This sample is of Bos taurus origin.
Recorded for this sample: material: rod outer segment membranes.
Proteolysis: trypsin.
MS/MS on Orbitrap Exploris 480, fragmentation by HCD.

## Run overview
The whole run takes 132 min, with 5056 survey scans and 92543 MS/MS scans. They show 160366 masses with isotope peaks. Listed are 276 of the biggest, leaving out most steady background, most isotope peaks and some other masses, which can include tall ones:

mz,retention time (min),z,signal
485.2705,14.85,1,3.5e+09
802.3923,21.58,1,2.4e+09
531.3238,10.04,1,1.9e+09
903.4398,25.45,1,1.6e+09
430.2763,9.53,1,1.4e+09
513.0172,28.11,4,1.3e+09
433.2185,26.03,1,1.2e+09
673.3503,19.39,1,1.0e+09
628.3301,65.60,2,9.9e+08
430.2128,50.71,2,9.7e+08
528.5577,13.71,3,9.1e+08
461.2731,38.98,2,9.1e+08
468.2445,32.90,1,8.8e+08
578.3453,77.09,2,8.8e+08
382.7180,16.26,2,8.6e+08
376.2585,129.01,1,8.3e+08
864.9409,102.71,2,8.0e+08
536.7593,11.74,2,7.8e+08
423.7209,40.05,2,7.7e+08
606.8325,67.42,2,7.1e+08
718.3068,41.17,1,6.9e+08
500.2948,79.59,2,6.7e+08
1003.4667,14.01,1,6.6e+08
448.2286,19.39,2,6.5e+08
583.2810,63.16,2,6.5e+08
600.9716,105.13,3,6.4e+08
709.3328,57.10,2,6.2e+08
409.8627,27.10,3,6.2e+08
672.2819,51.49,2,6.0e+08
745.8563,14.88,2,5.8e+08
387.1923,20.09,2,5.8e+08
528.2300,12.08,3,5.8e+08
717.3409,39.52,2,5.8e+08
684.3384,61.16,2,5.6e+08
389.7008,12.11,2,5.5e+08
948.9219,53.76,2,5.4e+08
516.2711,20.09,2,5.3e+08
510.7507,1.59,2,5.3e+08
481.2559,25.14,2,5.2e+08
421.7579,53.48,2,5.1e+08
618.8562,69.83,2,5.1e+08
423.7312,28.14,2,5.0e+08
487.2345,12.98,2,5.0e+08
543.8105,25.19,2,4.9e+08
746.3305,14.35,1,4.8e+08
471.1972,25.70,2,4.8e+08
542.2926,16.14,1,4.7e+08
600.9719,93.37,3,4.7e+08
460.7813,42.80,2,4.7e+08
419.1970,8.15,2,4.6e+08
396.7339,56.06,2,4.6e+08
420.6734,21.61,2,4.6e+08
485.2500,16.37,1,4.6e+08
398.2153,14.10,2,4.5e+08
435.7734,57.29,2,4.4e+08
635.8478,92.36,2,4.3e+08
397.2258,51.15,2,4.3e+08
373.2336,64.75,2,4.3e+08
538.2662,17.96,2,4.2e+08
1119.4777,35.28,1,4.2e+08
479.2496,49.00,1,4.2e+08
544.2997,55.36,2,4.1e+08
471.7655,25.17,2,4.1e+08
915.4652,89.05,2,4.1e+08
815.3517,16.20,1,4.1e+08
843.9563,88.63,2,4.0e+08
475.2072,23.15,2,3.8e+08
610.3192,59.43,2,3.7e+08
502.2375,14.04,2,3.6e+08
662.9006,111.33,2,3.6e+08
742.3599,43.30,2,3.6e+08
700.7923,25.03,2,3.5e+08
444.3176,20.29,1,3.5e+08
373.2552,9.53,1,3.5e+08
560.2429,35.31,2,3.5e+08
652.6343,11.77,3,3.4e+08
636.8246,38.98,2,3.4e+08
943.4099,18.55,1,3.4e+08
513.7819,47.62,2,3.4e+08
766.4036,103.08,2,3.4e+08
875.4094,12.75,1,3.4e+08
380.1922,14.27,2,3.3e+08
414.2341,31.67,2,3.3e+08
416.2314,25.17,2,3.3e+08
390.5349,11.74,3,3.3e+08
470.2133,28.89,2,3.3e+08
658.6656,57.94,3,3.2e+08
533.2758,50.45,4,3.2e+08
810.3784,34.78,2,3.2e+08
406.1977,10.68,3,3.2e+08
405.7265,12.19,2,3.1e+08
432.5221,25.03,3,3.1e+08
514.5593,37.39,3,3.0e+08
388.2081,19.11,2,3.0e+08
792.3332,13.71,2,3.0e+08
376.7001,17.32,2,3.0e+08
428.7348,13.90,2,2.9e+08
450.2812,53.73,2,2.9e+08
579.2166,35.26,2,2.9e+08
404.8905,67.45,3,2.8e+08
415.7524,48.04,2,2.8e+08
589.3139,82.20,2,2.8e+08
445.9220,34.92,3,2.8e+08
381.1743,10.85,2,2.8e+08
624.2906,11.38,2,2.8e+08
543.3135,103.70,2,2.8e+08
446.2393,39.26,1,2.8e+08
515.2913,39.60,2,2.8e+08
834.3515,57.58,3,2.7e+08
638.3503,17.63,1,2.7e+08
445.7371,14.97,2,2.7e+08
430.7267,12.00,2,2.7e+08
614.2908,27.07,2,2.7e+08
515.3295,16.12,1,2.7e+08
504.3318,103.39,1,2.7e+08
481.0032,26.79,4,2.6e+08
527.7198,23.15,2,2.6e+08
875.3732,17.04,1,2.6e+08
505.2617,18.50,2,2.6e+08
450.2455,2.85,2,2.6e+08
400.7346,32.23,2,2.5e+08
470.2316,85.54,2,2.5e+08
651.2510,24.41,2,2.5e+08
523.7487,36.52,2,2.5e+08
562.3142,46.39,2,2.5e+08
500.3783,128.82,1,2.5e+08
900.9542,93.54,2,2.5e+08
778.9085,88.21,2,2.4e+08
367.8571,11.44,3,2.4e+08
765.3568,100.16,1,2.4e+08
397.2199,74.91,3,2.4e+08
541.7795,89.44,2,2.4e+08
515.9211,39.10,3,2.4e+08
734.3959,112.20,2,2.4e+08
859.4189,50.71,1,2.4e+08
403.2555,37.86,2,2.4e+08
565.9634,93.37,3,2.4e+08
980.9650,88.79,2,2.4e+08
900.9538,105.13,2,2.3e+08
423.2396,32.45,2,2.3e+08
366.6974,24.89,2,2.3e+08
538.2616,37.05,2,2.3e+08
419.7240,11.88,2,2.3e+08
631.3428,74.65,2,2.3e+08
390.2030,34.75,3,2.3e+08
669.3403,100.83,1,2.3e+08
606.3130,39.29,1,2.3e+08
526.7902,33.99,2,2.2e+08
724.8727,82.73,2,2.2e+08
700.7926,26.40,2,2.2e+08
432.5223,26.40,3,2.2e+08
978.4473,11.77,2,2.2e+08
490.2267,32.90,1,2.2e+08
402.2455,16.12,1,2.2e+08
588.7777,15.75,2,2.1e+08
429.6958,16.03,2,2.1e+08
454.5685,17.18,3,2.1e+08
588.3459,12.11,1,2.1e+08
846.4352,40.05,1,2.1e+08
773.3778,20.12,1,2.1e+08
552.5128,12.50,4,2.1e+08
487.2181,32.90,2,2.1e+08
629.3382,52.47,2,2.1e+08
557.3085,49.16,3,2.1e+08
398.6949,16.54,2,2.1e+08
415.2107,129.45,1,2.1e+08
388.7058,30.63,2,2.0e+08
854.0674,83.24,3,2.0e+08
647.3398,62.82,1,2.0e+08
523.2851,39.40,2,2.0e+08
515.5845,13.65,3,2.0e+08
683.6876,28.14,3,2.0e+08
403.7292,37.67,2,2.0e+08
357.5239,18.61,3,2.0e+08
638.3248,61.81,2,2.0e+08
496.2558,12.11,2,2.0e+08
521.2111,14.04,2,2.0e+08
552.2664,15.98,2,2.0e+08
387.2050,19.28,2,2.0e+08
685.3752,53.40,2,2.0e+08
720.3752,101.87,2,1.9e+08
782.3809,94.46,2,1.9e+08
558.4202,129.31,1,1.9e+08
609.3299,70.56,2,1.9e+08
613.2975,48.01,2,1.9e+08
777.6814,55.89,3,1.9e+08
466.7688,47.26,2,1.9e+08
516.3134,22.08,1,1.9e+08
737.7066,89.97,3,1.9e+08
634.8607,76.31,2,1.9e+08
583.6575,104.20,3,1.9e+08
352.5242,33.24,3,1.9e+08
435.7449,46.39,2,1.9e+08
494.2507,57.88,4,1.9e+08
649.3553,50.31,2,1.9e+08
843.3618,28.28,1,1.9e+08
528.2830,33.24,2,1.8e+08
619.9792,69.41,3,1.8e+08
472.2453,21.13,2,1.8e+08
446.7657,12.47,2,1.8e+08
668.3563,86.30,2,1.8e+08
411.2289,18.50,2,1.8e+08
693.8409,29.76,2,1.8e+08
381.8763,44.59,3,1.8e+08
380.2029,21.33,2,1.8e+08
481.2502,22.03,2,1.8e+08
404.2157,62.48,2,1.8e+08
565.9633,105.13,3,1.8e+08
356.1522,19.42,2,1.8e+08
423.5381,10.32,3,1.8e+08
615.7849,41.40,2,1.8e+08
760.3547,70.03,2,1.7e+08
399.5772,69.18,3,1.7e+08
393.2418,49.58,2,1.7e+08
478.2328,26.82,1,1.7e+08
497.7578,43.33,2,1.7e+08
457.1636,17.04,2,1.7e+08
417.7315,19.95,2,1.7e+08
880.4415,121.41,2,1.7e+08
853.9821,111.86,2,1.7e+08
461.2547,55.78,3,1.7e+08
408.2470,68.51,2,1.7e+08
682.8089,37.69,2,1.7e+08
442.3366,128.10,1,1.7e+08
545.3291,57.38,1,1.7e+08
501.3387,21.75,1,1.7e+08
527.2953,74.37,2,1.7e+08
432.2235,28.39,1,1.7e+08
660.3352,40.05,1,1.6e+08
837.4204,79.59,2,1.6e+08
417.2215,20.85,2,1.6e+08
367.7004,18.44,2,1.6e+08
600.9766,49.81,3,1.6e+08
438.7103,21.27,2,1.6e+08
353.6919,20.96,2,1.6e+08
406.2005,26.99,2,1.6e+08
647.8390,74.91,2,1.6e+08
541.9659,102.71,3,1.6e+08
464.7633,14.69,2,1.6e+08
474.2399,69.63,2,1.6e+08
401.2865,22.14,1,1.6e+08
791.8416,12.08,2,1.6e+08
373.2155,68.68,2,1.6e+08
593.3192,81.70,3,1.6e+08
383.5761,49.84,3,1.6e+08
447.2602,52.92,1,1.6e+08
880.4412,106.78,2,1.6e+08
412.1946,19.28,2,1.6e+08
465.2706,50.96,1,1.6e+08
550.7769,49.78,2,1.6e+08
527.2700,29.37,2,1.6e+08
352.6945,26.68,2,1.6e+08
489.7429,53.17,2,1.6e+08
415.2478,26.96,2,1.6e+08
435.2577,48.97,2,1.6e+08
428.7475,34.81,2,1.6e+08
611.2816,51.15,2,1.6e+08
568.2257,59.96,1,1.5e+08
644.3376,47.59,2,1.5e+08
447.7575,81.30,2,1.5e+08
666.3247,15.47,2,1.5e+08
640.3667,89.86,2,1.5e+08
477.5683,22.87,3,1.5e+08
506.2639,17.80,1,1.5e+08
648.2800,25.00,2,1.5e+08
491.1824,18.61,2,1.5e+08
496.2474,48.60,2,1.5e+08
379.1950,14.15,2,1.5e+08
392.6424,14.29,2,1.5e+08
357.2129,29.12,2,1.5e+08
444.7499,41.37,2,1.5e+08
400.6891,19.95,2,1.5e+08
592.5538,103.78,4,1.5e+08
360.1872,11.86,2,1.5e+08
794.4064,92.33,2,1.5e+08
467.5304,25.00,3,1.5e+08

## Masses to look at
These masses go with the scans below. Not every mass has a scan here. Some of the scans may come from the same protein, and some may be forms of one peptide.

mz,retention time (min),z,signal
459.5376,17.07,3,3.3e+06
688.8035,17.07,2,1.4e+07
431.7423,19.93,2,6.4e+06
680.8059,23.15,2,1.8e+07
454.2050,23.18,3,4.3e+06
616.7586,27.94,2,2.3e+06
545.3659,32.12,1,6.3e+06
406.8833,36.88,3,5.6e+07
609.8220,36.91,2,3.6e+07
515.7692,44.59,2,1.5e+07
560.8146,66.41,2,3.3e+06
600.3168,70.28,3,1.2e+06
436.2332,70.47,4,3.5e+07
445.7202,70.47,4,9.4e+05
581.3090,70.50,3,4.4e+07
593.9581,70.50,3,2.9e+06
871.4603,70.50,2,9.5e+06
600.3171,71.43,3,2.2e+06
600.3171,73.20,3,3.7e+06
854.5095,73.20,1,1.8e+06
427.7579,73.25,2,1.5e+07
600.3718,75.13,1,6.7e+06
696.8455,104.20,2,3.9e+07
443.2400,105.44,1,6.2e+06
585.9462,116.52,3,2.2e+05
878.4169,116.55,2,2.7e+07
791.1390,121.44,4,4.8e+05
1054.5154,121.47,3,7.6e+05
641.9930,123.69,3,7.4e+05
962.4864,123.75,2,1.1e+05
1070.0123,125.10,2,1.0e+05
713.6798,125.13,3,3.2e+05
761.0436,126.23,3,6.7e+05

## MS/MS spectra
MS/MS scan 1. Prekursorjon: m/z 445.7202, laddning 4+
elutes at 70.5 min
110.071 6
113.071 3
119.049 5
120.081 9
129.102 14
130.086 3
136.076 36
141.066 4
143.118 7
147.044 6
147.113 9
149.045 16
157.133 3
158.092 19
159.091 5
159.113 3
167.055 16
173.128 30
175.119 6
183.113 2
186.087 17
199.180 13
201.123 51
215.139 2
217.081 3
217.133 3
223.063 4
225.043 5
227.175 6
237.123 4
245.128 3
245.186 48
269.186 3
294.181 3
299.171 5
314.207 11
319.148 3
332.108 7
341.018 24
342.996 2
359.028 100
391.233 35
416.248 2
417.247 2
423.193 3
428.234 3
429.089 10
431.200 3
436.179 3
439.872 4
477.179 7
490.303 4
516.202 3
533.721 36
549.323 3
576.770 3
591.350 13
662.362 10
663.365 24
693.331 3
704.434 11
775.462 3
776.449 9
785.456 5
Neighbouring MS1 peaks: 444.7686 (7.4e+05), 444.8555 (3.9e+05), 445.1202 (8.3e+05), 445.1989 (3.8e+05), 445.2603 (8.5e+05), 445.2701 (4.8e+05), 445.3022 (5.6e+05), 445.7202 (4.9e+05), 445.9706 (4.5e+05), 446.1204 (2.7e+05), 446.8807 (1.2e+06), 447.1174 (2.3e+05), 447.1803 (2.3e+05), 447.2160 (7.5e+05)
Ions assigned: -
Best hit: not identified

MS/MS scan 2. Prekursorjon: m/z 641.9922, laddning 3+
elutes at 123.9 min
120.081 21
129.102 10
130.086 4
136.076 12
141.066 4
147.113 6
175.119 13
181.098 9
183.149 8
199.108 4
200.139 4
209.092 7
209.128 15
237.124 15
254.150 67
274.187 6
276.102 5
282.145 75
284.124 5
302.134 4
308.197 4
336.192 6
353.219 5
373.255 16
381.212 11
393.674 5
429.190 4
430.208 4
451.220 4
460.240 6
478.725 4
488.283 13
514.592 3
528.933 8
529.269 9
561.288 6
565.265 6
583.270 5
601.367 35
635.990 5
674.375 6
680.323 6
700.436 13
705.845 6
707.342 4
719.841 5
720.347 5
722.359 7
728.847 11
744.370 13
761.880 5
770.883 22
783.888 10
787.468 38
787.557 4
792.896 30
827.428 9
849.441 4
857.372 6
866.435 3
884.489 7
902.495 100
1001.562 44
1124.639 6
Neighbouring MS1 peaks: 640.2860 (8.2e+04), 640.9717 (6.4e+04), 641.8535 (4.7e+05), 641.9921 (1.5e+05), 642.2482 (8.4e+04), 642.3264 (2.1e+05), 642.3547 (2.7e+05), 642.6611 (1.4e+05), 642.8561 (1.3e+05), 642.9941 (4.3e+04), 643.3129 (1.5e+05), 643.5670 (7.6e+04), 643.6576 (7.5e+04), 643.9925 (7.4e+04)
Ions assigned:
ion	m/z
y1 +K	147.113
y4 +PSE	460.240
y5 +T	561.288
y6 +I	674.375
y13^2+	744.370
y14^2+ +P	792.896
y14^3+	528.933
y15^2+ +L	849.441
y1-18	129.102
y1-17	130.086
y14-18^2+	783.888
b2-18	209.092
b8-18	857.372
a2	199.108
p-18^3+	635.990
imm. Y	136.076
y14^3+ iso1	529.269
Best hit: EPLPSLEAVYLITPSEK, carrying a calcium ion in place of two protons (+37.947 Da) at an undetermined site [90%]

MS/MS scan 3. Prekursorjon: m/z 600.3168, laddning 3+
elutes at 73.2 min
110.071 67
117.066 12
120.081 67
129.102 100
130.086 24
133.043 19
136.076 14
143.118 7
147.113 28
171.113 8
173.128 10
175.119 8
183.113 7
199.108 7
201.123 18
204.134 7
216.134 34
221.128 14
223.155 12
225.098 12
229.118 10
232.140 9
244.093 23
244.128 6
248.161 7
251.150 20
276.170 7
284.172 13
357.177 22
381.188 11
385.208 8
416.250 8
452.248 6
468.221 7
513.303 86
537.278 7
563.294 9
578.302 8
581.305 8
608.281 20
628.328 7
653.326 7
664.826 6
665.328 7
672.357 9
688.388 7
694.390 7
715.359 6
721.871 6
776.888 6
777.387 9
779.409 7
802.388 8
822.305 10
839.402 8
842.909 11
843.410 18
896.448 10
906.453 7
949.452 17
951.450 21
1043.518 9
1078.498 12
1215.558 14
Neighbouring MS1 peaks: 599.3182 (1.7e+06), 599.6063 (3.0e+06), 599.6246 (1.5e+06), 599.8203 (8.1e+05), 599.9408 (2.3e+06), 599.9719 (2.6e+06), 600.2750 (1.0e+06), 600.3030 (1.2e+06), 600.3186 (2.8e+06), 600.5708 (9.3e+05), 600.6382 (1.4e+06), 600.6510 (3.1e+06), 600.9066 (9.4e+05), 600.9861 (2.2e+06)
Ions assigned:
ion	m/z
y1 +K	147.113
y4 +PTA	416.250
y5 +P	513.303
y6 +D	628.328
y8^2+ +FK	452.248
b2 +(+57.02)-SV	244.128
b3 +H	381.188
b4 +S	468.221
b5 +L	581.305
b6 +I	694.390
b8 +SD	896.448
b9 +F	1043.518
y1-18	129.102
y1-17	130.086
y2-17	201.123
b5-18	563.294
a1	117.066
a2	216.134
int PT-28	171.113
int PT	199.108
int HS	225.098
int FK	276.170
imm. H	110.071
imm. F	120.081
Best hit: (+57.02)-SVHSLISDFKDPPTAK [50%]; or SVH(+57.02)SLISDFKDPPTAK [20%]

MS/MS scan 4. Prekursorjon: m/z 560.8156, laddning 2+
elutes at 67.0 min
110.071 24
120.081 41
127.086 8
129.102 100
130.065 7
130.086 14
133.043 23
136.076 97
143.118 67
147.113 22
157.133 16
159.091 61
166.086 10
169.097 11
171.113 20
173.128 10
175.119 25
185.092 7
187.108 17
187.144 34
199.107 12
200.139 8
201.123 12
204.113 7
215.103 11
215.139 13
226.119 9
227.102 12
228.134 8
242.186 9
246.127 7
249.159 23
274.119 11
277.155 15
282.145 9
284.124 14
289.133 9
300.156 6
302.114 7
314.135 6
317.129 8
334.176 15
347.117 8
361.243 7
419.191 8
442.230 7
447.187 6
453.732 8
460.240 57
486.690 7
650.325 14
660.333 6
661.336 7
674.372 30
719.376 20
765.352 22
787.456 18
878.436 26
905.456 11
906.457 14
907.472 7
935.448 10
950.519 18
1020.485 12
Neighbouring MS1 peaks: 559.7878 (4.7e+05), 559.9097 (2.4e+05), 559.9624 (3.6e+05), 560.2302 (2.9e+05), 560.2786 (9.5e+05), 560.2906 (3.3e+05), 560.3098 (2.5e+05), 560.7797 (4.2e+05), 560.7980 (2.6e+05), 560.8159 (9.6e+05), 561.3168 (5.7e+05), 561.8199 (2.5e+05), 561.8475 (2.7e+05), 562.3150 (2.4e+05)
Relative to scan 2, the neutral mass is about 803.34 Da lighter. Recurring here: scan 2's y1, y4 and y6.
Ions assigned:
ion	m/z
y1 +K	147.113
y4 +PSE	460.240
y6 +IT	674.372
y7 +L	787.456
y8 +Y	950.519
b2 +AV	171.113
b3 +Y	334.176
y1-18	129.102
y1-17	130.086
y4-18	442.230
a2	143.118
int PSE	314.135
imm. Y	136.076
Best hit: AVYLITPSEK [99%]

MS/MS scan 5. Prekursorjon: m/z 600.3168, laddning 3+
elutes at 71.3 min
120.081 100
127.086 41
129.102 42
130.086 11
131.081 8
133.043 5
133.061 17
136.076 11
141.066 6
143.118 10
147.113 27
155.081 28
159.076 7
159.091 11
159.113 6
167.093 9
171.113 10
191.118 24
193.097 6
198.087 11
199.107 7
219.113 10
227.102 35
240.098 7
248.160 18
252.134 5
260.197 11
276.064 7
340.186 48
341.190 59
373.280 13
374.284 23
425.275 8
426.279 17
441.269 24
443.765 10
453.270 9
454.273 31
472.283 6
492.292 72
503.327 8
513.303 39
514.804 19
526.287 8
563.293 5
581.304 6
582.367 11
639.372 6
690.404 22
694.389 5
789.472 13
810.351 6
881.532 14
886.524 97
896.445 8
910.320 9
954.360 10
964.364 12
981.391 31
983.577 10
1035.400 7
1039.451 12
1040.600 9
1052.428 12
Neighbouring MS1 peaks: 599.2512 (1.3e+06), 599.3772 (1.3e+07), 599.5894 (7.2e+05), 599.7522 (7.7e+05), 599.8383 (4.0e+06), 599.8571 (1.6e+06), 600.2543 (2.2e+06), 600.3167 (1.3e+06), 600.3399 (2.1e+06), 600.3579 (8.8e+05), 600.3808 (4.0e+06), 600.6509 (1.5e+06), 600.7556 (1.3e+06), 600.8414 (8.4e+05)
Ions assigned:
ion	m/z
y1 +K	147.113
y5	513.303
b5	581.304
b6 +I	694.389
b8 +SD	896.445
y1-18	129.102
y1-17	130.086
b5-18	563.293
a2	159.113
imm. F	120.081
Best hit: SVH(+57.02)SLISDFKDPPTAK [30%]

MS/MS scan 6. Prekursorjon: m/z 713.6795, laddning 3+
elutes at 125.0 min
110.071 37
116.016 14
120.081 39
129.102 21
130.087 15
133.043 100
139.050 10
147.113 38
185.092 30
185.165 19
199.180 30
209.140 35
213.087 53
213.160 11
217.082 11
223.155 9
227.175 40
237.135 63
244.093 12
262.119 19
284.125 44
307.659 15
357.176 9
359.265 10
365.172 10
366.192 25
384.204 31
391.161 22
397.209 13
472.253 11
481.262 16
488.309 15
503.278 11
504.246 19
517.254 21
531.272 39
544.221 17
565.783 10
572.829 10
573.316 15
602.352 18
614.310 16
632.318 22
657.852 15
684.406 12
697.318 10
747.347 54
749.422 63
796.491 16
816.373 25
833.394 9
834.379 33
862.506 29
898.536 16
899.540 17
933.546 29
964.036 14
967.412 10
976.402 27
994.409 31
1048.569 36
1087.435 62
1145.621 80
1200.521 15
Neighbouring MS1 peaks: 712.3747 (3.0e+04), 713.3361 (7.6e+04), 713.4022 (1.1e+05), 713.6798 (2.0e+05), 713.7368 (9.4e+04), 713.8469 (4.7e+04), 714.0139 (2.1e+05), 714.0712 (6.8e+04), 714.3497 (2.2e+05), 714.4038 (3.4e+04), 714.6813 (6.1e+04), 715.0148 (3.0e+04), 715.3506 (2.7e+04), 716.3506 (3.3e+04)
Ions assigned:
ion	m/z
y1 +K	147.113
y3 +LV	359.265
y4 +E	488.309
y5 +N	602.352
y6 +F	749.422
y7 +L	862.506
y8 +A	933.546
y9 +D	1048.569
y10 +P	1145.621
y10^2+	573.316
b2 +HV	237.135
b3 +F	384.204
b4 +F	531.272
b5 +T	632.318
b6 +D	747.347
b7 +S	834.379
b8 +C(+57.02)	994.409
y1-18	129.102
y1-17	130.087
b3-18	366.192
b5-18	614.310
b5-18^2+	307.659
b6-18^2+	365.172
b7-18	816.373
b8-18	976.402
a2	209.140
a4	503.278
int PD-28	185.092
int LV-28	185.165
int PD	213.087
int LV	213.160
int TD	217.082
int NE	244.093
int FN	262.119
int PDA	284.125
int NEL	357.176
int FNE	391.161
int PDAL	397.209
int LFNE	504.246
imm. H	110.071
imm. F	120.081
imm. C(cam)	133.043
Best hit: HVFFTDSC(+57.02)PDALFNELVK [99%]

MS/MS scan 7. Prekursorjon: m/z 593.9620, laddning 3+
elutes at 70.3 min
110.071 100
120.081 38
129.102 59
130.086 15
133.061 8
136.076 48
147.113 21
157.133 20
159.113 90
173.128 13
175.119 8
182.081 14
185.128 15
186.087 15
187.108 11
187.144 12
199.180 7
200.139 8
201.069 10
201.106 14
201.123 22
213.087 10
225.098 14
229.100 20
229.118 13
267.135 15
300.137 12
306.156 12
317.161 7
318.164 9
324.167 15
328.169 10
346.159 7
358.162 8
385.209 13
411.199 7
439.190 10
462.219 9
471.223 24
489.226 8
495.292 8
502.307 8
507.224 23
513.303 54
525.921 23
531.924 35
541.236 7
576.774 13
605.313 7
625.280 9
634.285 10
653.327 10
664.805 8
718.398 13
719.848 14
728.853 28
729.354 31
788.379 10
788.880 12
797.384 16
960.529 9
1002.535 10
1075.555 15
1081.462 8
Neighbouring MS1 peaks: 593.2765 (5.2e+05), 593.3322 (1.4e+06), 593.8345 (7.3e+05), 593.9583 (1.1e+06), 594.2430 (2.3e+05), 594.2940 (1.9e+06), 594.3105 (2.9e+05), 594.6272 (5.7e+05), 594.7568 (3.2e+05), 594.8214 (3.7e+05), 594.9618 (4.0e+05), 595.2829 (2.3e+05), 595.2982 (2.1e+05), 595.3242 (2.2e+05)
Ions assigned:
ion	m/z
y1 +K	147.113
y5	513.303
y8^2+ +FKD(+37.96)	471.223
y13^2+	728.853
y14^2+ +H	797.384
y14^3+	531.924
b2 +SV	187.108
b3 +H	324.167
b4 +S	411.199
b11^2+	634.285
y1-18	129.102
y1-17	130.086
y2-18	200.139
y2-17	201.123
y5-18	495.292
y8-18^2+	462.219
y13-18^2+	719.848
y14-18^2+	788.379
y14-17^2+	788.880
b3-18	306.156
b11-18^2+	625.280
a2	159.113
int HS	225.098
imm. H	110.071
imm. F	120.081
y13^2+ iso1	729.354
Best hit: SVHSLISDFKDPPTAK + a potassium ion in place of a proton (+37.956 Da) (site open) [40%]

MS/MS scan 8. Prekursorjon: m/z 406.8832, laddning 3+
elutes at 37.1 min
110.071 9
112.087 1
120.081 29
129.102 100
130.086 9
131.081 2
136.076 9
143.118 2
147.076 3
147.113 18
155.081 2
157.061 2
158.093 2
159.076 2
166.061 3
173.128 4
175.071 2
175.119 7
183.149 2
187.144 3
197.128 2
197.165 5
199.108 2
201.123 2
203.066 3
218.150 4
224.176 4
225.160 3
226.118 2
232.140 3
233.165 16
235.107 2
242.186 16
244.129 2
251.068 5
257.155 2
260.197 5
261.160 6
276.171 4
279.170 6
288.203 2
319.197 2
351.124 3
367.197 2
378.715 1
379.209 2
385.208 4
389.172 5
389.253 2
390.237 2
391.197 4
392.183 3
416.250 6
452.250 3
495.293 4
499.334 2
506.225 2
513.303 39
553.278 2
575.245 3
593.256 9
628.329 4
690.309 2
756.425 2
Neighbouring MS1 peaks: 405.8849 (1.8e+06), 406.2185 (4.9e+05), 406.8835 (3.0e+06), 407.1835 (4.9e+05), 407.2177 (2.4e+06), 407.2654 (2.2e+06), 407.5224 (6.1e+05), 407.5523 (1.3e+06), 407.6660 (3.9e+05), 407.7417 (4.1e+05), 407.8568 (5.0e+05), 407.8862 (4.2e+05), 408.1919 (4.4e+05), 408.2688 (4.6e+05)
Ions assigned:
ion	m/z
y1 +K	147.113
y2 +A	218.150
y3 +T	319.197
y4 +P	416.250
y5 +P	513.303
y5^2+	257.155
y6 +D	628.329
y7 +K	756.425
y7^2+	378.715
y8^2+ +F	452.250
y10^2+ +SD	553.278
b2 +IS	201.123
y1-18	129.102
y1-17	130.086
y5-18	495.293
a2	173.128
int PPTA	367.197
int DFK	391.197
int DFKD	506.225
imm. F	120.081
Best hit: ISDFKDPPTAK [99%]

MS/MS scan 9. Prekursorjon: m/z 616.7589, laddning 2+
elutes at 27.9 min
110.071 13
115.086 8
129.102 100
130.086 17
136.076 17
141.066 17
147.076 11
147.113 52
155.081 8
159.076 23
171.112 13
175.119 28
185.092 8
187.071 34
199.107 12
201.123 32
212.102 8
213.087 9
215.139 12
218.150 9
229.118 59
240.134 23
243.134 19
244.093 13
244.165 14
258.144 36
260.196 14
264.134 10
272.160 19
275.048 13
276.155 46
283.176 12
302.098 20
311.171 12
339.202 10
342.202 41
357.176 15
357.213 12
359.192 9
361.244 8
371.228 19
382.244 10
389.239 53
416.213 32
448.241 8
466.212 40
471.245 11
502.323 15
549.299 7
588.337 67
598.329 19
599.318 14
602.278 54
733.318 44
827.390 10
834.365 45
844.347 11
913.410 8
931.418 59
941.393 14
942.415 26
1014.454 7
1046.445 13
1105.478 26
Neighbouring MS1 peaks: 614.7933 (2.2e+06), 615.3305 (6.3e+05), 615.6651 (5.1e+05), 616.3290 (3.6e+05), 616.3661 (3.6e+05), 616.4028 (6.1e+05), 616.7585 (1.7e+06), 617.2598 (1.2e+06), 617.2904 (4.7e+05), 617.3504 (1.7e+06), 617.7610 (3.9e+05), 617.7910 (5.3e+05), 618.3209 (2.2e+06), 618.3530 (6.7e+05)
Ions assigned:
ion	m/z
y1 +K	147.113
y3 +PD	359.192
y4 +G	416.213
y6 +GE	602.278
y7 +M	733.318
y8 +T	834.365
y9 +P	931.418
y9^2+	466.212
y10 +D	1046.445
b2 +AD	187.071
b3 +D	302.098
y1-18	129.102
y1-17	130.086
y9-18	913.410
a2	159.076
int GEG	244.093
Best hit: ADDPTMGEGPDK [99%]

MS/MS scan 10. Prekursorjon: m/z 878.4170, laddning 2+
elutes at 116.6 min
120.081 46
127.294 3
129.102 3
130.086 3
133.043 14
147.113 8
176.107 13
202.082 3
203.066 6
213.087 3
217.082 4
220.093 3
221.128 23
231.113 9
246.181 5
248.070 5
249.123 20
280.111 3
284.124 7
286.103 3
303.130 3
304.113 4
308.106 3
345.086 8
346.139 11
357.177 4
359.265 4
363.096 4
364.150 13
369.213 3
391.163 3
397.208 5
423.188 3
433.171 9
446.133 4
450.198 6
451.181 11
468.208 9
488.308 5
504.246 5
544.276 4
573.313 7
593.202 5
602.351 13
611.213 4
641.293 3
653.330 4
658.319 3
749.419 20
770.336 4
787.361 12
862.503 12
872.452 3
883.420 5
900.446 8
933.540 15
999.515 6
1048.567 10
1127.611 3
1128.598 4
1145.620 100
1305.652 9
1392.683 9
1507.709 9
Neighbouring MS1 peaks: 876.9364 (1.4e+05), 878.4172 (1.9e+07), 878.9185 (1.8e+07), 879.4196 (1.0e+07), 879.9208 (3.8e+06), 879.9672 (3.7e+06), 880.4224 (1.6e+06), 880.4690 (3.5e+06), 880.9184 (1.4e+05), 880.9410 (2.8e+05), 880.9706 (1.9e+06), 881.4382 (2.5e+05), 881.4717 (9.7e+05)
Against scan 6, this peptide measures about 383.20 Da lighter. Shared peaks include scan 6's y4, y5, y6, y7, y8, y9, y10 and y10^2+. Shifted by that mass: that scan's b5 to 249.123 (b2 here), b6 to 364.150 (b3 here), b7 to 451.181 (b4 here), b8 to 611.213 (b5 here).
Ions assigned:
ion	m/z
y1 +K	147.113
y2 +V	246.181
y3 +L	359.265
y4 +E	488.308
y5 +N	602.351
y6 +F	749.419
y7 +L	862.503
y8 +A	933.540
y9 +D	1048.567
y10 +P	1145.620
y10^2+	573.313
y11 +C(+57.02)	1305.652
y11^2+	653.330
y12 +S	1392.683
y13 +D	1507.709
b2 +FT	249.123
b3 +D	364.150
b4 +S	451.181
b5 +C(+57.02)	611.213
y1-18	129.102
y1-17	130.086
y10-18	1127.611
y10-17	1128.598
b2-18	231.113
b3-18	346.139
b4-18	433.171
b5-18	593.202
a2	221.128
a4	423.188
int DS	203.066
int PD	213.087
int TD	217.082
int SC(+57.02)	248.070
int PDA	284.124
int TDS-18	286.103
int TDS	304.113
int DSC(+57.02)-18	345.086
int NEL	357.177
int DSC(+57.02)	363.096
int FNE	391.163
int PDAL	397.208
int LFNE	504.246
int PDALF	544.276
int PDALFN	658.319
imm. F	120.081
imm. C(cam)	133.043
Best hit: FTDSC(+57.02)PDALFNELVK [99%]

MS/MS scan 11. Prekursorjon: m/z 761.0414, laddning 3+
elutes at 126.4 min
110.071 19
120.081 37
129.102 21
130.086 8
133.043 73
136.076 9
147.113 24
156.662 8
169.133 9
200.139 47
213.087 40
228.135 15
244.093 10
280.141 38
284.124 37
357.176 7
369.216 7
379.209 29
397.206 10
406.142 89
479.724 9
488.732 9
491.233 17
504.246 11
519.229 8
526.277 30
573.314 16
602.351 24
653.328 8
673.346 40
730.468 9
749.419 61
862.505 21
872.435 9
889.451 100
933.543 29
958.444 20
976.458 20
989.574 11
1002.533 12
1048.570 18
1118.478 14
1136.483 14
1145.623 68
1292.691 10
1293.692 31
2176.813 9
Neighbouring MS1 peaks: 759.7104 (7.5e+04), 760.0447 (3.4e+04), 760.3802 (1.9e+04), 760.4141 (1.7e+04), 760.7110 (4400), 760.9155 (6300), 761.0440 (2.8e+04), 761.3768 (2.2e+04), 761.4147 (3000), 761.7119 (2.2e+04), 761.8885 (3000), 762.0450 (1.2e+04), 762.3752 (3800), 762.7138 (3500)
Relative to scan 6, this peptide measures about 142.09 Da heavier. Recurring here: scan 6's y1, y5, y6, y7, y8, y9, y10 and y10^2+. Shifted by that mass: scan 6's b3 to 526.277 (b5 here), b4 to 673.346 (b6 here), b7 to 976.458 (b9 here), b8 to 1136.483 (b10 here).
Ions assigned:
ion	m/z
y1 +K	147.113
y5	602.351
y6 +F	749.419
y7 +L	862.505
y8 +A	933.543
y9 +D	1048.570
y10 +P	1145.623
y10^2+	573.314
y11^2+ +C(+57.02)	653.328
b3 +AAH	280.141
b4 +V	379.209
b5 +F	526.277
b6 +F	673.346
b9 +TDS	976.458
b9^2+	488.732
b10 +C(+57.02)	1136.483
y1-18	129.102
y1-17	130.086
b9-18	958.444
b9-18^2+	479.724
b10-18	1118.478
int PD	213.087
int NE	244.093
int PDA	284.124
int NEL	357.176
int PDAL	397.206
int LFNE	504.246
imm. H	110.071
imm. F	120.081
imm. C(cam)	133.043
Best hit: AAHVFFTDSC(+57.02)PDALFNELVK [90%]

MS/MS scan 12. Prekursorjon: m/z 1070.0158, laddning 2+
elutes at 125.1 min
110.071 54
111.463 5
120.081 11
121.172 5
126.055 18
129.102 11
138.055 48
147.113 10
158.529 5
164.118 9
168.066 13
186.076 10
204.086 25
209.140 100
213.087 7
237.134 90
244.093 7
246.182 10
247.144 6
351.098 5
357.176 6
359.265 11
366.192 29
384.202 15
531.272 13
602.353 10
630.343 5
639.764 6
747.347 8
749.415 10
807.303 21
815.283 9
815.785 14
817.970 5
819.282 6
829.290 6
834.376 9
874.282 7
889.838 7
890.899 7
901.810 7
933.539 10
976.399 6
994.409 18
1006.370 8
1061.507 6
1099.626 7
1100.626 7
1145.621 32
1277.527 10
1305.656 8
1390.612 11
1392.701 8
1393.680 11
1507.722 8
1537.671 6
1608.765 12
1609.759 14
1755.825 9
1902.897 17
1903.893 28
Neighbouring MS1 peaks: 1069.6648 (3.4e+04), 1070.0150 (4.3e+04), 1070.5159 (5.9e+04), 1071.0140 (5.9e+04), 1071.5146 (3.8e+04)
Same neutral mass as scan 6, at another charge and at about the same time. Shared peaks include that scan's b7, b8, y1, y3, y5, y6, y8 and y10.
Ions assigned:
ion	m/z
y1 +K	147.113
y2 +V	246.182
y3 +L	359.265
y5 +NE	602.353
y6 +F	749.415
y8 +AL	933.539
y10 +PD	1145.621
y11 +C(+57.02)	1305.656
y12 +S	1392.701
y13 +D	1507.722
y14 +T	1608.765
y15 +F	1755.825
y16 +F	1902.897
b2 +HV	237.134
b3 +F	384.202
b4 +F	531.272
b6 +TD	747.347
b7 +S	834.376
b8 +C(+57.02)	994.409
b11 +PDA	1277.527
b12 +L	1390.612
b13 +F	1537.671
y1-18	129.102
b3-18	366.192
b8-18	976.399
a2	209.140
p-17^2+	1061.507
int PD	213.087
int NE	244.093
int VF	247.144
int NEL	357.176
imm. H	110.071
imm. F	120.081
y14 iso1	1609.759
y16 iso1	1903.893
Best hit: HVFFTDSC(+57.02)PDALFNELVK [99%]

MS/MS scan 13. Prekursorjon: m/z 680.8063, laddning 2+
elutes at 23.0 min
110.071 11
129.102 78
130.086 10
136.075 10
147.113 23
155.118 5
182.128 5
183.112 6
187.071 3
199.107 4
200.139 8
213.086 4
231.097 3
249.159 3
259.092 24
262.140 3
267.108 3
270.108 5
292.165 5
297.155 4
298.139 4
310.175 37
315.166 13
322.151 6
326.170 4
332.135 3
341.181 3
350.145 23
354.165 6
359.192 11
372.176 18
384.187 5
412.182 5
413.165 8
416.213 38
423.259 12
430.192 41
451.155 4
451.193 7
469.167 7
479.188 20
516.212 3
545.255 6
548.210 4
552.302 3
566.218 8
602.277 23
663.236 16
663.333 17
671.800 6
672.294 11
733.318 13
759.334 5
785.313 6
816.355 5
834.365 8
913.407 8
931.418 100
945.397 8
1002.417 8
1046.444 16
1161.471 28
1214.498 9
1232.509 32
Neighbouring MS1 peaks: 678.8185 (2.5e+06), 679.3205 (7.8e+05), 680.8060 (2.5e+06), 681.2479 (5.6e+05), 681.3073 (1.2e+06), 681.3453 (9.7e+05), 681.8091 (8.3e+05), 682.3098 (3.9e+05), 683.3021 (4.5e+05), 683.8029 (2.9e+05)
Relative to scan 9, the neutral mass is about 128.09 Da heavier. Shared peaks include scan 9's y1, y3, y4, y6, y7, y8, y9 and y10. Moved by the same mass: scan 9's b2 to 315.166 (b3 here), b3 to 430.192 (b4 here).
Ions assigned:
ion	m/z
y1 +K	147.113
y2 +D	262.140
y3 +P	359.192
y4 +G	416.213
y5 +E	545.255
y6 +G	602.277
y7 +M	733.318
y8 +T	834.365
y9 +P	931.418
y10 +D	1046.444
y11 +D	1161.471
y12 +A	1232.509
b2 +KA	200.139
b3 +D	315.166
b4 +D	430.192
b7 +PTM	759.334
b8 +G	816.355
b9 +E	945.397
b10 +G	1002.417
b12 +PD	1214.498
y1-18	129.102
y1-17	130.086
y3-18	341.181
y9-18	913.407
b2-18	182.128
b2-17	183.112
b3-18	297.155
b3-17	298.139
b4-18	412.182
b4-17	413.165
p-18^2+	671.800
p-17^2+	672.294
int AD	187.071
int PT	199.107
int DP	213.086
int GPD	270.108
int PTMGE	516.212
Best hit: KADDPTMGEGPDK [99%]

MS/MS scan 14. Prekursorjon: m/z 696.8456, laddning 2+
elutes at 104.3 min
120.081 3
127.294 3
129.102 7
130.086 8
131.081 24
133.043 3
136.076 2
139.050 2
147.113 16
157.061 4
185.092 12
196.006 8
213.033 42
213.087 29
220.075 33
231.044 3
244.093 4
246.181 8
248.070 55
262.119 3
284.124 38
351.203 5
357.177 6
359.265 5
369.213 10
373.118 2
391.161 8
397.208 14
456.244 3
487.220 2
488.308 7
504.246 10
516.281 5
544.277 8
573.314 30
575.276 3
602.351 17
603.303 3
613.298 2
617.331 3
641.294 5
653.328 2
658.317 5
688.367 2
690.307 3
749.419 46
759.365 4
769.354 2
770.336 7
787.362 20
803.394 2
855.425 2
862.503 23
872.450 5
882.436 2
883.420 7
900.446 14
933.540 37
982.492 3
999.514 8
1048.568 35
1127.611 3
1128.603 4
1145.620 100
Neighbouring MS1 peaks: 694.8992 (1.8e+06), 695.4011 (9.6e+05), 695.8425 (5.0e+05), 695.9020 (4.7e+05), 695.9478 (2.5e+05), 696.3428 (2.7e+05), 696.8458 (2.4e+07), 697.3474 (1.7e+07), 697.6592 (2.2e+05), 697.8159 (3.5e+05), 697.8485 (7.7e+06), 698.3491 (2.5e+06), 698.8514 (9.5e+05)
Against scan 10, this peptide measures about 363.14 Da lighter. Shared peaks include that scan's y5, y6, y7, y8, y9, y10, y10^2+ and y11^2+. Shifted by that mass: scan 10's b5 to 248.070 (b2 here).
Ions assigned:
ion	m/z
y1 +K	147.113
y2 +V	246.181
y3 +L	359.265
y4 +E	488.308
y5 +N	602.351
y6 +F	749.419
y7 +L	862.503
y8 +A	933.540
y9 +D	1048.568
y10 +P	1145.620
y10^2+	573.314
y11^2+ +C(+57.02)	653.328
b2 +SC(+57.02)	248.070
y1-18	129.102
y1-17	130.086
y10-18	1127.611
y10-17	1128.603
a2	220.075
int PD-28	185.092
int PD	213.087
int NE	244.093
int FN	262.119
int PDA	284.124
int NEL	357.177
int C(+57.02)PD	373.118
int FNE	391.161
int PDAL	397.208
int NELV	456.244
int LFNE	504.246
int PDALF	544.277
int PDALFN	658.317
imm. F	120.081
imm. C(cam)	133.043
Best hit: SC(+57.02)PDALFNELVK [99%]

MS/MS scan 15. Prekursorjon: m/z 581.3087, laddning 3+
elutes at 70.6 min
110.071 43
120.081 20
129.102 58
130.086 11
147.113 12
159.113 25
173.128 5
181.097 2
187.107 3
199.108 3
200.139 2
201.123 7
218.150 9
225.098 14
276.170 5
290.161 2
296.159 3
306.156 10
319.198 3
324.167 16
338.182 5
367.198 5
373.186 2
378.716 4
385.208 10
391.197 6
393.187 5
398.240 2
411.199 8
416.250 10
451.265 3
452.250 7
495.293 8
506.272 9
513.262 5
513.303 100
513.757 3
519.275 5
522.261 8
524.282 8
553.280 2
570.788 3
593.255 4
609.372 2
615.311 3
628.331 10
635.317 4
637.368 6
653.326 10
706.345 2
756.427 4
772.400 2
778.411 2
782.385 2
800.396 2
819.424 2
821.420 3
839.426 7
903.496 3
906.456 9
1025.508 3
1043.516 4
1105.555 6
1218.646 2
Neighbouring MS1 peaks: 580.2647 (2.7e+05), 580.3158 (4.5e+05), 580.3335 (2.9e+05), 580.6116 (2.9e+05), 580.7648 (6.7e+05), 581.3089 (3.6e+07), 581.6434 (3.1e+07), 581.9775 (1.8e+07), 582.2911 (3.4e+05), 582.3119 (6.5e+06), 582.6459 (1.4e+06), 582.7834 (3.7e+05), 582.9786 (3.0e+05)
Against scan 8, the neutral mass is about 523.28 Da heavier. Recurring here: scan 8's y3, y4, y5, y6, y7, y7^2+, y8^2+ and y10^2+.
Ions assigned:
ion	m/z
y1 +K	147.113
y2 +A	218.150
y3 +T	319.198
y4 +P	416.250
y5 +P	513.303
y6 +D	628.331
y7 +K	756.427
y7^2+	378.716
y8 +F	903.496
y8^2+	452.250
y10 +SD	1105.555
y10^2+	553.280
y11 +I	1218.646
y14^2+ +HSL	778.411
y14^3+	519.275
b2 +SV	187.107
b3 +H	324.167
b4 +S	411.199
b5 +L	524.282
b6 +I	637.368
b8 +SD	839.426
b11^2+ +FKD	615.311
y1-18	129.102
y1-17	130.086
y2-18	200.139
y2-17	201.123
y4-18	398.240
y5-18	495.293
y15-17^2+	819.424
b3-18	306.156
b4-18	393.187
b5-18	506.272
b8-18	821.420
a2	159.113
a6	609.372
int PT-18	181.097
int PT	199.108
int HS	225.098
int FK	276.170
int PPT	296.159
int HSL	338.182
int PPTA	367.198
int DFK	391.197
int HSLI	451.265
imm. H	110.071
imm. F	120.081
Best hit: SVHSLISDFKDPPTAK [99%]

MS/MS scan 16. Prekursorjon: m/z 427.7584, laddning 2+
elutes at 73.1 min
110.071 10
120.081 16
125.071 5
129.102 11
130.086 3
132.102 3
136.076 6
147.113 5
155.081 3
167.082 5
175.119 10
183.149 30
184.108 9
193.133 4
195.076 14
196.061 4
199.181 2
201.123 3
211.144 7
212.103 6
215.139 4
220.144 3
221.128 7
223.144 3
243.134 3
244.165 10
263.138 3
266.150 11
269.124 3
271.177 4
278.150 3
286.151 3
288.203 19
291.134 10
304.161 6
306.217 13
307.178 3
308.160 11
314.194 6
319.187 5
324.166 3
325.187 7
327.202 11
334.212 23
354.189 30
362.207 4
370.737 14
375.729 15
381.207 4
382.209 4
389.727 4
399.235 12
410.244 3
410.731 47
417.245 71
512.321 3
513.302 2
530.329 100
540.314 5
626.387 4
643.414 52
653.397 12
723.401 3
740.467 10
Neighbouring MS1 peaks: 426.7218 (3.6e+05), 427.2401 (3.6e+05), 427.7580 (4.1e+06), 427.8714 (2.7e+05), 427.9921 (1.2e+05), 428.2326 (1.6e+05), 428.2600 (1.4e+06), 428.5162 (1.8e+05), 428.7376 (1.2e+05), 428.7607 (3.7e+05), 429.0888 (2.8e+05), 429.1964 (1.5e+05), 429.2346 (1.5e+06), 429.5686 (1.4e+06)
Ions assigned:
ion	m/z
y1 +L	132.102
y2 +R	288.203
y3 +E	417.245
y4 +L	530.329
y5 +I	643.414
y6 +P	740.467
y6^2+	370.737
b2 +NP	212.103
b3 +I	325.187
b6^2+ +LER	362.207
y2-17	271.177
y3-18	399.235
y4-18	512.321
y4-17	513.302
y5-17	626.387
b2-17	195.076
b3-18	307.178
b3-17	308.160
a2	184.108
int PI-28	183.149
int PI	211.144
int LE-28	215.139
int LE	243.134
int ER	286.151
Best hit: NPILERL [99%]

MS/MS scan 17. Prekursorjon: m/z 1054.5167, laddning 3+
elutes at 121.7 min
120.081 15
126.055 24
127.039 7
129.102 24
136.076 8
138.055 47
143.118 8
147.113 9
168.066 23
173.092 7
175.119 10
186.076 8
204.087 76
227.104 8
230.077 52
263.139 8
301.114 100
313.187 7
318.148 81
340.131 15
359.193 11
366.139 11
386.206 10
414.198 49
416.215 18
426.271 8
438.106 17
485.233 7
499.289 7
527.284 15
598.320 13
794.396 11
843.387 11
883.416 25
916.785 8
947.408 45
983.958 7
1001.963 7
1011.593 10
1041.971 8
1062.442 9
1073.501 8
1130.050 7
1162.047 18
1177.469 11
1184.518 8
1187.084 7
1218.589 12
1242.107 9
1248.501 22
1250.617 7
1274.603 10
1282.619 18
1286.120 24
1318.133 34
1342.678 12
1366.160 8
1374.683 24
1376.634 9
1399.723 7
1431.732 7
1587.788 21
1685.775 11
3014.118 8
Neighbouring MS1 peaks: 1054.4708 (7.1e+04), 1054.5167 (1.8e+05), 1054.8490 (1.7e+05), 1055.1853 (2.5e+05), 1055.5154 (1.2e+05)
Against scan 13, this peptide measures about 1800.93 Da heavier. Recurring here: scan 13's y1, y3 and y4.
Ions assigned:
ion	m/z
y1 +K	147.113
y3 +PD	359.193
y4 +G	416.215
y9	947.408
y10 +D	1062.442
y11 +D	1177.469
y12 +A	1248.501
y18^2+	983.958
y21^2+ +IQD	1162.047
y22^2+ +L	1218.589
y23^2+ +Q	1282.619
y24^2+ +A	1318.133
y25^2+ +L	1374.683
b2 +DN	230.077
b3 +A	301.114
b4 +L	414.198
b5 +L	527.284
b6 +A	598.320
y1-18	129.102
y9-64	883.416
y21-64^2+	1130.050
y23-64^2+	1250.617
y25-64^2+	1342.678
y25-17^2+	1366.160
a4	386.206
a5	499.289
int LAQ	313.187
int LLAQ	426.271
imm. Y	136.076
Best hit: DNALLAQLIQDKLDAYKADDPTM(+15.99)GEGPDK [99%]

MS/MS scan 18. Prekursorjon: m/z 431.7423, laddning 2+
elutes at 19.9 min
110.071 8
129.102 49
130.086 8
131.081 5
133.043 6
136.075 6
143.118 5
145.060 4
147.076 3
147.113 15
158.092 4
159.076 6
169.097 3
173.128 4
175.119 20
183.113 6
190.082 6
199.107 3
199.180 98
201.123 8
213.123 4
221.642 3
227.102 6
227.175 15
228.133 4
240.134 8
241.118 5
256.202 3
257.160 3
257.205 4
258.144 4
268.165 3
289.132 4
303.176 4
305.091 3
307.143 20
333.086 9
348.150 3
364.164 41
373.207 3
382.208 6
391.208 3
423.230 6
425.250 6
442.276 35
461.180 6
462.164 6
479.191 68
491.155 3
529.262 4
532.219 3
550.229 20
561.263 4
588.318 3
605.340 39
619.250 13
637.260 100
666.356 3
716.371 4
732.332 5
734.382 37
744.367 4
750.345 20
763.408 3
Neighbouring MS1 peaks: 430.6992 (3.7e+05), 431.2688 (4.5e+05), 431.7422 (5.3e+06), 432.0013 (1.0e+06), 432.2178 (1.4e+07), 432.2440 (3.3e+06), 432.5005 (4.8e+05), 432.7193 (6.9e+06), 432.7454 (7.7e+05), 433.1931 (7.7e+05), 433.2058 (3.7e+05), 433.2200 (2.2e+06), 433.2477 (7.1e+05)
Ions assigned:
ion	m/z
y1 +R	175.119
y4 +PAV	442.276
y4^2+	221.642
y5 +Y	605.340
y5^2+	303.176
y6 +E	734.382
b2 +KE	258.144
y1-17	158.092
y2-17	257.160
y4-17	425.250
y5-17	588.318
y6-18	716.371
b2-18	240.134
b2-17	241.118
p-17^2+	423.230
int PAV	268.165
imm. Y	136.075
Best hit: KEYPAVR [95%]

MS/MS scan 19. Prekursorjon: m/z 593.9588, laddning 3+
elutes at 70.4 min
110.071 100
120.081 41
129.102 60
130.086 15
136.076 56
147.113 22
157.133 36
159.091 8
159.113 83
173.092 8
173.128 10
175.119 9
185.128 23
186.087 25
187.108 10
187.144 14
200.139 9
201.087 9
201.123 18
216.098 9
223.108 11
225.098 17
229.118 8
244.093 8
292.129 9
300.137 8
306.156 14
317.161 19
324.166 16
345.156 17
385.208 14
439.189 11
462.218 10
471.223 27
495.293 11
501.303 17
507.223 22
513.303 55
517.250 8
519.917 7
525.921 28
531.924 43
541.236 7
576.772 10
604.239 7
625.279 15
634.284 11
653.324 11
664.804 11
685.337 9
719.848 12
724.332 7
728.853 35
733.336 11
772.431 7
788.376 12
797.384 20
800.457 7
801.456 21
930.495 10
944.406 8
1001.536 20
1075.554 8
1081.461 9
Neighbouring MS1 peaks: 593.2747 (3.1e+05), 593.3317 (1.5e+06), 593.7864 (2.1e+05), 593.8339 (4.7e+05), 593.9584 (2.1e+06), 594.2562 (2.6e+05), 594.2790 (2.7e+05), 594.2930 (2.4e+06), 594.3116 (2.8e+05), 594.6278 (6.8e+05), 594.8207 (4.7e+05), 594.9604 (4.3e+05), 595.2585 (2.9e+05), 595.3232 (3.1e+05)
Ions assigned:
ion	m/z
y1 +K	147.113
y5	513.303
y12^2+	685.337
y13^2+ +S	728.853
y14^2+ +H	797.384
y14^3+	531.924
b2 +SV	187.108
b3 +H	324.166
b8^2+	439.189
b10^2+ +FK	576.772
b11^2+ +D	634.284
y1-18	129.102
y1-17	130.086
y2-18	200.139
y2-17	201.123
y5-18	495.293
y13-18^2+	719.848
y14-18^2+	788.376
b3-18	306.156
b11-18^2+	625.279
a2	159.113
int TA	173.092
int HS	225.098
imm. H	110.071
imm. F	120.081
Best hit: SVHSLISDFKDPPTAK + a calcium ion in place of two protons (+37.947 Da) (site open) [40%]

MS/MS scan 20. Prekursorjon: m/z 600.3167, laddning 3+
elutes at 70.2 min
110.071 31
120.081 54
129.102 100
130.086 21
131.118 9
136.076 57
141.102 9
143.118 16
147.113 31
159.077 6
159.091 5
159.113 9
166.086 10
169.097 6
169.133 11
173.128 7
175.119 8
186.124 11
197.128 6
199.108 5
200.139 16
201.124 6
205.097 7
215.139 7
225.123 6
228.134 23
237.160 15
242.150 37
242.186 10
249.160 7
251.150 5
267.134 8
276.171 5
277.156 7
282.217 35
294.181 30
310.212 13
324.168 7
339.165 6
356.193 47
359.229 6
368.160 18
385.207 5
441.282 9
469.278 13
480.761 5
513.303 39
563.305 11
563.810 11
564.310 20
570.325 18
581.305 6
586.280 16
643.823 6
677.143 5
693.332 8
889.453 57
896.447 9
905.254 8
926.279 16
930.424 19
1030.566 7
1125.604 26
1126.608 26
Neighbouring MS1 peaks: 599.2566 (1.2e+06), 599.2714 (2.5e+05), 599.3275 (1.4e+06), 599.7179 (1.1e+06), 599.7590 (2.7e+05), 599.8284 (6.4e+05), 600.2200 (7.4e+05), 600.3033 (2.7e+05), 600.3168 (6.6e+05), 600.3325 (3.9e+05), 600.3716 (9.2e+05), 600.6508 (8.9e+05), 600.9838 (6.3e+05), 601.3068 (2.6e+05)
Ions assigned: -
Best hit: not identified

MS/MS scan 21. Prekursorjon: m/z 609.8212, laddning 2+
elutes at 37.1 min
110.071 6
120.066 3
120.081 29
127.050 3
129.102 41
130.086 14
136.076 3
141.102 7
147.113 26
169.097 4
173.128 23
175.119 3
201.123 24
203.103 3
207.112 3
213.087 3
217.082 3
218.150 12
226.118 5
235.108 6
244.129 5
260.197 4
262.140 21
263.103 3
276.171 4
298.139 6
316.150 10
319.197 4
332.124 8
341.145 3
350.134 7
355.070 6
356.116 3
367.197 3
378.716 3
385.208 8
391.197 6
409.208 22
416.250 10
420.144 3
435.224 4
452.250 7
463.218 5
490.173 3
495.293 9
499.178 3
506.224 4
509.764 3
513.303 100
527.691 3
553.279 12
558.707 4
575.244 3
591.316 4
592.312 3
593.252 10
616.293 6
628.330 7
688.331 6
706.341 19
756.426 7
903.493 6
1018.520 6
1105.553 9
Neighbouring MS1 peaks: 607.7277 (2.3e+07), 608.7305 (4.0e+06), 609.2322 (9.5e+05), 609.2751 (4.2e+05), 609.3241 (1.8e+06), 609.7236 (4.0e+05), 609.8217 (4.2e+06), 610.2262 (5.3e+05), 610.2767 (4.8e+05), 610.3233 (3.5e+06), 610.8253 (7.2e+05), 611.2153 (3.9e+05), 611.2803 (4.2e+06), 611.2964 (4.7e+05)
Same neutral mass as scan 8, at another charge and at about the same time. The peaks in common include that scan's y3, y4, y5, y6, y7, y7^2+, y8^2+ and y10^2+.
Ions assigned:
ion	m/z
y1 +K	147.113
y2 +A	218.150
y3 +T	319.197
y4 +P	416.250
y5 +P	513.303
y6 +D	628.330
y7 +K	756.426
y7^2+	378.716
y8 +F	903.493
y8^2+	452.250
y9 +D	1018.520
y9^2+	509.764
y10 +S	1105.553
y10^2+	553.279
b2 +IS	201.123
b3 +D	316.150
b4 +F	463.218
b5 +K	591.316
b6 +D	706.341
y1-18	129.102
y1-17	130.086
y5-18	495.293
b3-18	298.139
b6-18	688.331
a2	173.128
a4	435.224
int DP	213.087
int DF-28	235.108
int KD	244.129
int DF	263.103
int FK	276.171
int SDF-18	332.124
int SDF	350.134
int PPTA	367.197
int DFK	391.197
int DFKD	506.224
imm. F	120.081
Best hit: ISDFKDPPTAK [99%]

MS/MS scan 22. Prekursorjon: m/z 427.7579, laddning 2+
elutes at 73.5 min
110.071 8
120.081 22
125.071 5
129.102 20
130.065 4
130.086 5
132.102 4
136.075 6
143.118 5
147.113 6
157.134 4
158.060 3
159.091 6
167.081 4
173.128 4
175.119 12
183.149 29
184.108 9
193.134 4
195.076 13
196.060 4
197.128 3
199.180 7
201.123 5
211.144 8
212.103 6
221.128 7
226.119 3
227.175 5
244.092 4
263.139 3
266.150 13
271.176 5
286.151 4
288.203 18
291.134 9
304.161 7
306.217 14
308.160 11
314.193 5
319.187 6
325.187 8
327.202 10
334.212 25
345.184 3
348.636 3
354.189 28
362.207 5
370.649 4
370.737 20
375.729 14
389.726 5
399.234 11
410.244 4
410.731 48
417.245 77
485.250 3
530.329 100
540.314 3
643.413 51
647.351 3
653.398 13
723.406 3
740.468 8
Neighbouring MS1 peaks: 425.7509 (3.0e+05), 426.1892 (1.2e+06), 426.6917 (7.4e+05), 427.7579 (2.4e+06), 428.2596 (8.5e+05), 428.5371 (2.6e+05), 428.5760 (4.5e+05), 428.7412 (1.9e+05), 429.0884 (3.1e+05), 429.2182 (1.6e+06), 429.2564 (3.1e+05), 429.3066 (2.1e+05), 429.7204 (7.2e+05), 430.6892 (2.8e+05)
Same precursor as scan 16 and at about the same time. Recurring here: that scan's b6^2+, y1, y2, y3, y4, y5, y6 and y6^2+.
Ions assigned:
ion	m/z
y1 +L	132.102
y2 +R	288.203
y3 +E	417.245
y4 +L	530.329
y5 +I	643.413
y6 +P	740.468
y6^2+	370.737
b2 +NP	212.103
b3 +I	325.187
b6^2+ +LER	362.207
y2-17	271.176
y3-18	399.234
b2-17	195.076
b3-17	308.160
a2	184.108
int PI-28	183.149
int IL-28	199.180
int PI	211.144
int IL	227.175
int ER	286.151
Best hit: NPILERL [99%]

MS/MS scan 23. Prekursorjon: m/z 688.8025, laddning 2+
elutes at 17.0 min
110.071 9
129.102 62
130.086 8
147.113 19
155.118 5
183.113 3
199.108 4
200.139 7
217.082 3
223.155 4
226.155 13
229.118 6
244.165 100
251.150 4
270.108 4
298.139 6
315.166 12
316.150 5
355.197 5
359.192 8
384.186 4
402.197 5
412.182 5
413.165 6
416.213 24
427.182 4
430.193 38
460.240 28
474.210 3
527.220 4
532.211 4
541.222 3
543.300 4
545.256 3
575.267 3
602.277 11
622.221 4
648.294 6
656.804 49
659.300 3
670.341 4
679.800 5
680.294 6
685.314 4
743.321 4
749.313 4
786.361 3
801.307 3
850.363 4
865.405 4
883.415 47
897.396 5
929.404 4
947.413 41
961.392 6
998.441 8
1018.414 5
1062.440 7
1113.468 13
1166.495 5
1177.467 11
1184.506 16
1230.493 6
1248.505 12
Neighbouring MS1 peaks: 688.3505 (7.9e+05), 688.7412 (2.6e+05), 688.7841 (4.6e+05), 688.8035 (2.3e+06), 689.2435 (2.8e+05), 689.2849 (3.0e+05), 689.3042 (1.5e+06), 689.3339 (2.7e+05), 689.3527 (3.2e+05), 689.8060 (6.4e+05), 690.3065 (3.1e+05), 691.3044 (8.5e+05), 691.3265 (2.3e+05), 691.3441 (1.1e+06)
Relative to scan 13, this peptide measures about 15.99 Da heavier. Shared peaks include that scan's b2, b3, b4, y1, y3, y4, y5 and y6. Shifted by that mass: that scan's b9 to 961.392, b10 to 1018.414, b12 to 1230.493, y7 to 749.313, y8 to 850.363.
Ions assigned:
ion	m/z
y1 +K	147.113
y3 +PD	359.192
y4 +G	416.213
y5 +E	545.256
y6 +G	602.277
y7 +M(+15.99)	749.313
y8 +T	850.363
y9 +P	947.413
y9^2+	474.210
y10 +D	1062.440
y11 +D	1177.467
y12 +A	1248.505
b2 +KA	200.139
b3 +D	315.166
b4 +D	430.193
b9	961.392
b10 +G	1018.414
b12 +PD	1230.493
y1-18	129.102
y1-17	130.086
y7-64	685.314
y8-64	786.361
y9-64	883.415
y9-18	929.404
y10-64	998.441
y11-64	1113.468
y12-64	1184.506
b2-17	183.113
b3-17	298.139
b4-18	412.182
b4-17	413.165
b9-64	897.396
b12-64	1166.495
a4	402.197
p-64^2+	656.804
p-18^2+	679.800
p-17^2+	680.294
int GPD	270.108
int PTM(+15.99)GE	532.211
Best hit: KADDPTM(+15.99)GEGPDK [99%]

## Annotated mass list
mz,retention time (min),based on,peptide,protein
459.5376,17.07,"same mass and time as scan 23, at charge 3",KADDPTM(+15.99)GEGPDK,STXBP1
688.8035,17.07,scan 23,KADDPTM(+15.99)GEGPDK,STXBP1
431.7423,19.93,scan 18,KEYPAVR,STXBP1
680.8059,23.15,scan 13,KADDPTMGEGPDK,STXBP1
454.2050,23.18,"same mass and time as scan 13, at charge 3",KADDPTMGEGPDK,STXBP1
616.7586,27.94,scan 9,ADDPTMGEGPDK,STXBP1
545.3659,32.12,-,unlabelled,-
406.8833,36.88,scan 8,ISDFKDPPTAK,STXBP1
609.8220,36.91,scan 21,ISDFKDPPTAK,STXBP1
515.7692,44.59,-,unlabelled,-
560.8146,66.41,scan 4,AVYLITPSEK,STXBP1
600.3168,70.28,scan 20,unlabelled,-
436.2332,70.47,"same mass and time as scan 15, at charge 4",SVHSLISDFKDPPTAK,STXBP1
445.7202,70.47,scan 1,unlabelled,-
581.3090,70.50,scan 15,SVHSLISDFKDPPTAK,STXBP1
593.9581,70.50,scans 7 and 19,"SVHSLISDFKDPPTAK, carrying a potassium ion in place of a proton (+37.956 Da) at an undetermined site (only a guess)","STXBP1, if the peptide is right"
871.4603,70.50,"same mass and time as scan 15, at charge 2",SVHSLISDFKDPPTAK,STXBP1
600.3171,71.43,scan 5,SVH(+57.02)SLISDFKDPPTAK (only a guess),"STXBP1, if the peptide is right"
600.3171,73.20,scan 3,(+57.02)-SVHSLISDFKDPPTAK (only a guess),"STXBP1, if the peptide is right"
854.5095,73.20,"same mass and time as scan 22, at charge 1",NPILERL,STXBP1
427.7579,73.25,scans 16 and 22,NPILERL,STXBP1
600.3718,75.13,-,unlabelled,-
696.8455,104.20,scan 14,SC(+57.02)PDALFNELVK,STXBP1
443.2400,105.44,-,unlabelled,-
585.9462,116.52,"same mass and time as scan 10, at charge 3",FTDSC(+57.02)PDALFNELVK,STXBP1
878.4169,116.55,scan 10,FTDSC(+57.02)PDALFNELVK,STXBP1
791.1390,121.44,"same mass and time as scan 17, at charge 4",DNALLAQLIQDKLDAYKADDPTM(+15.99)GEGPDK,STXBP1
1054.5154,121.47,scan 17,DNALLAQLIQDKLDAYKADDPTM(+15.99)GEGPDK,STXBP1
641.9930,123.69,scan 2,"EPLPSLEAVYLITPSEK and a calcium ion in place of two protons (+37.947 Da), position not fixed by the fragments",STXBP1
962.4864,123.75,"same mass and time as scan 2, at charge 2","EPLPSLEAVYLITPSEK plus a calcium ion in place of two protons (+37.947 Da), site not determined",STXBP1
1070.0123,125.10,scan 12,HVFFTDSC(+57.02)PDALFNELVK,STXBP1
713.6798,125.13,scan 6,HVFFTDSC(+57.02)PDALFNELVK,STXBP1
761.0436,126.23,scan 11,AAHVFFTDSC(+57.02)PDALFNELVK,STXBP1

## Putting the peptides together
- Scans 2, 4, 6, 8, 9, 10, 11, 12, 13, 14, 15, 16, 17, 18, 21, 22 and 23: 13 peptides of Syntaxin-binding protein 1 (STXBP1, P61763). These scans cover residues 66-98, 101-120, 166-172, 184-190 and 197-225 of its 594 residues. Scans 3, 5, 7 and 19 may belong here too.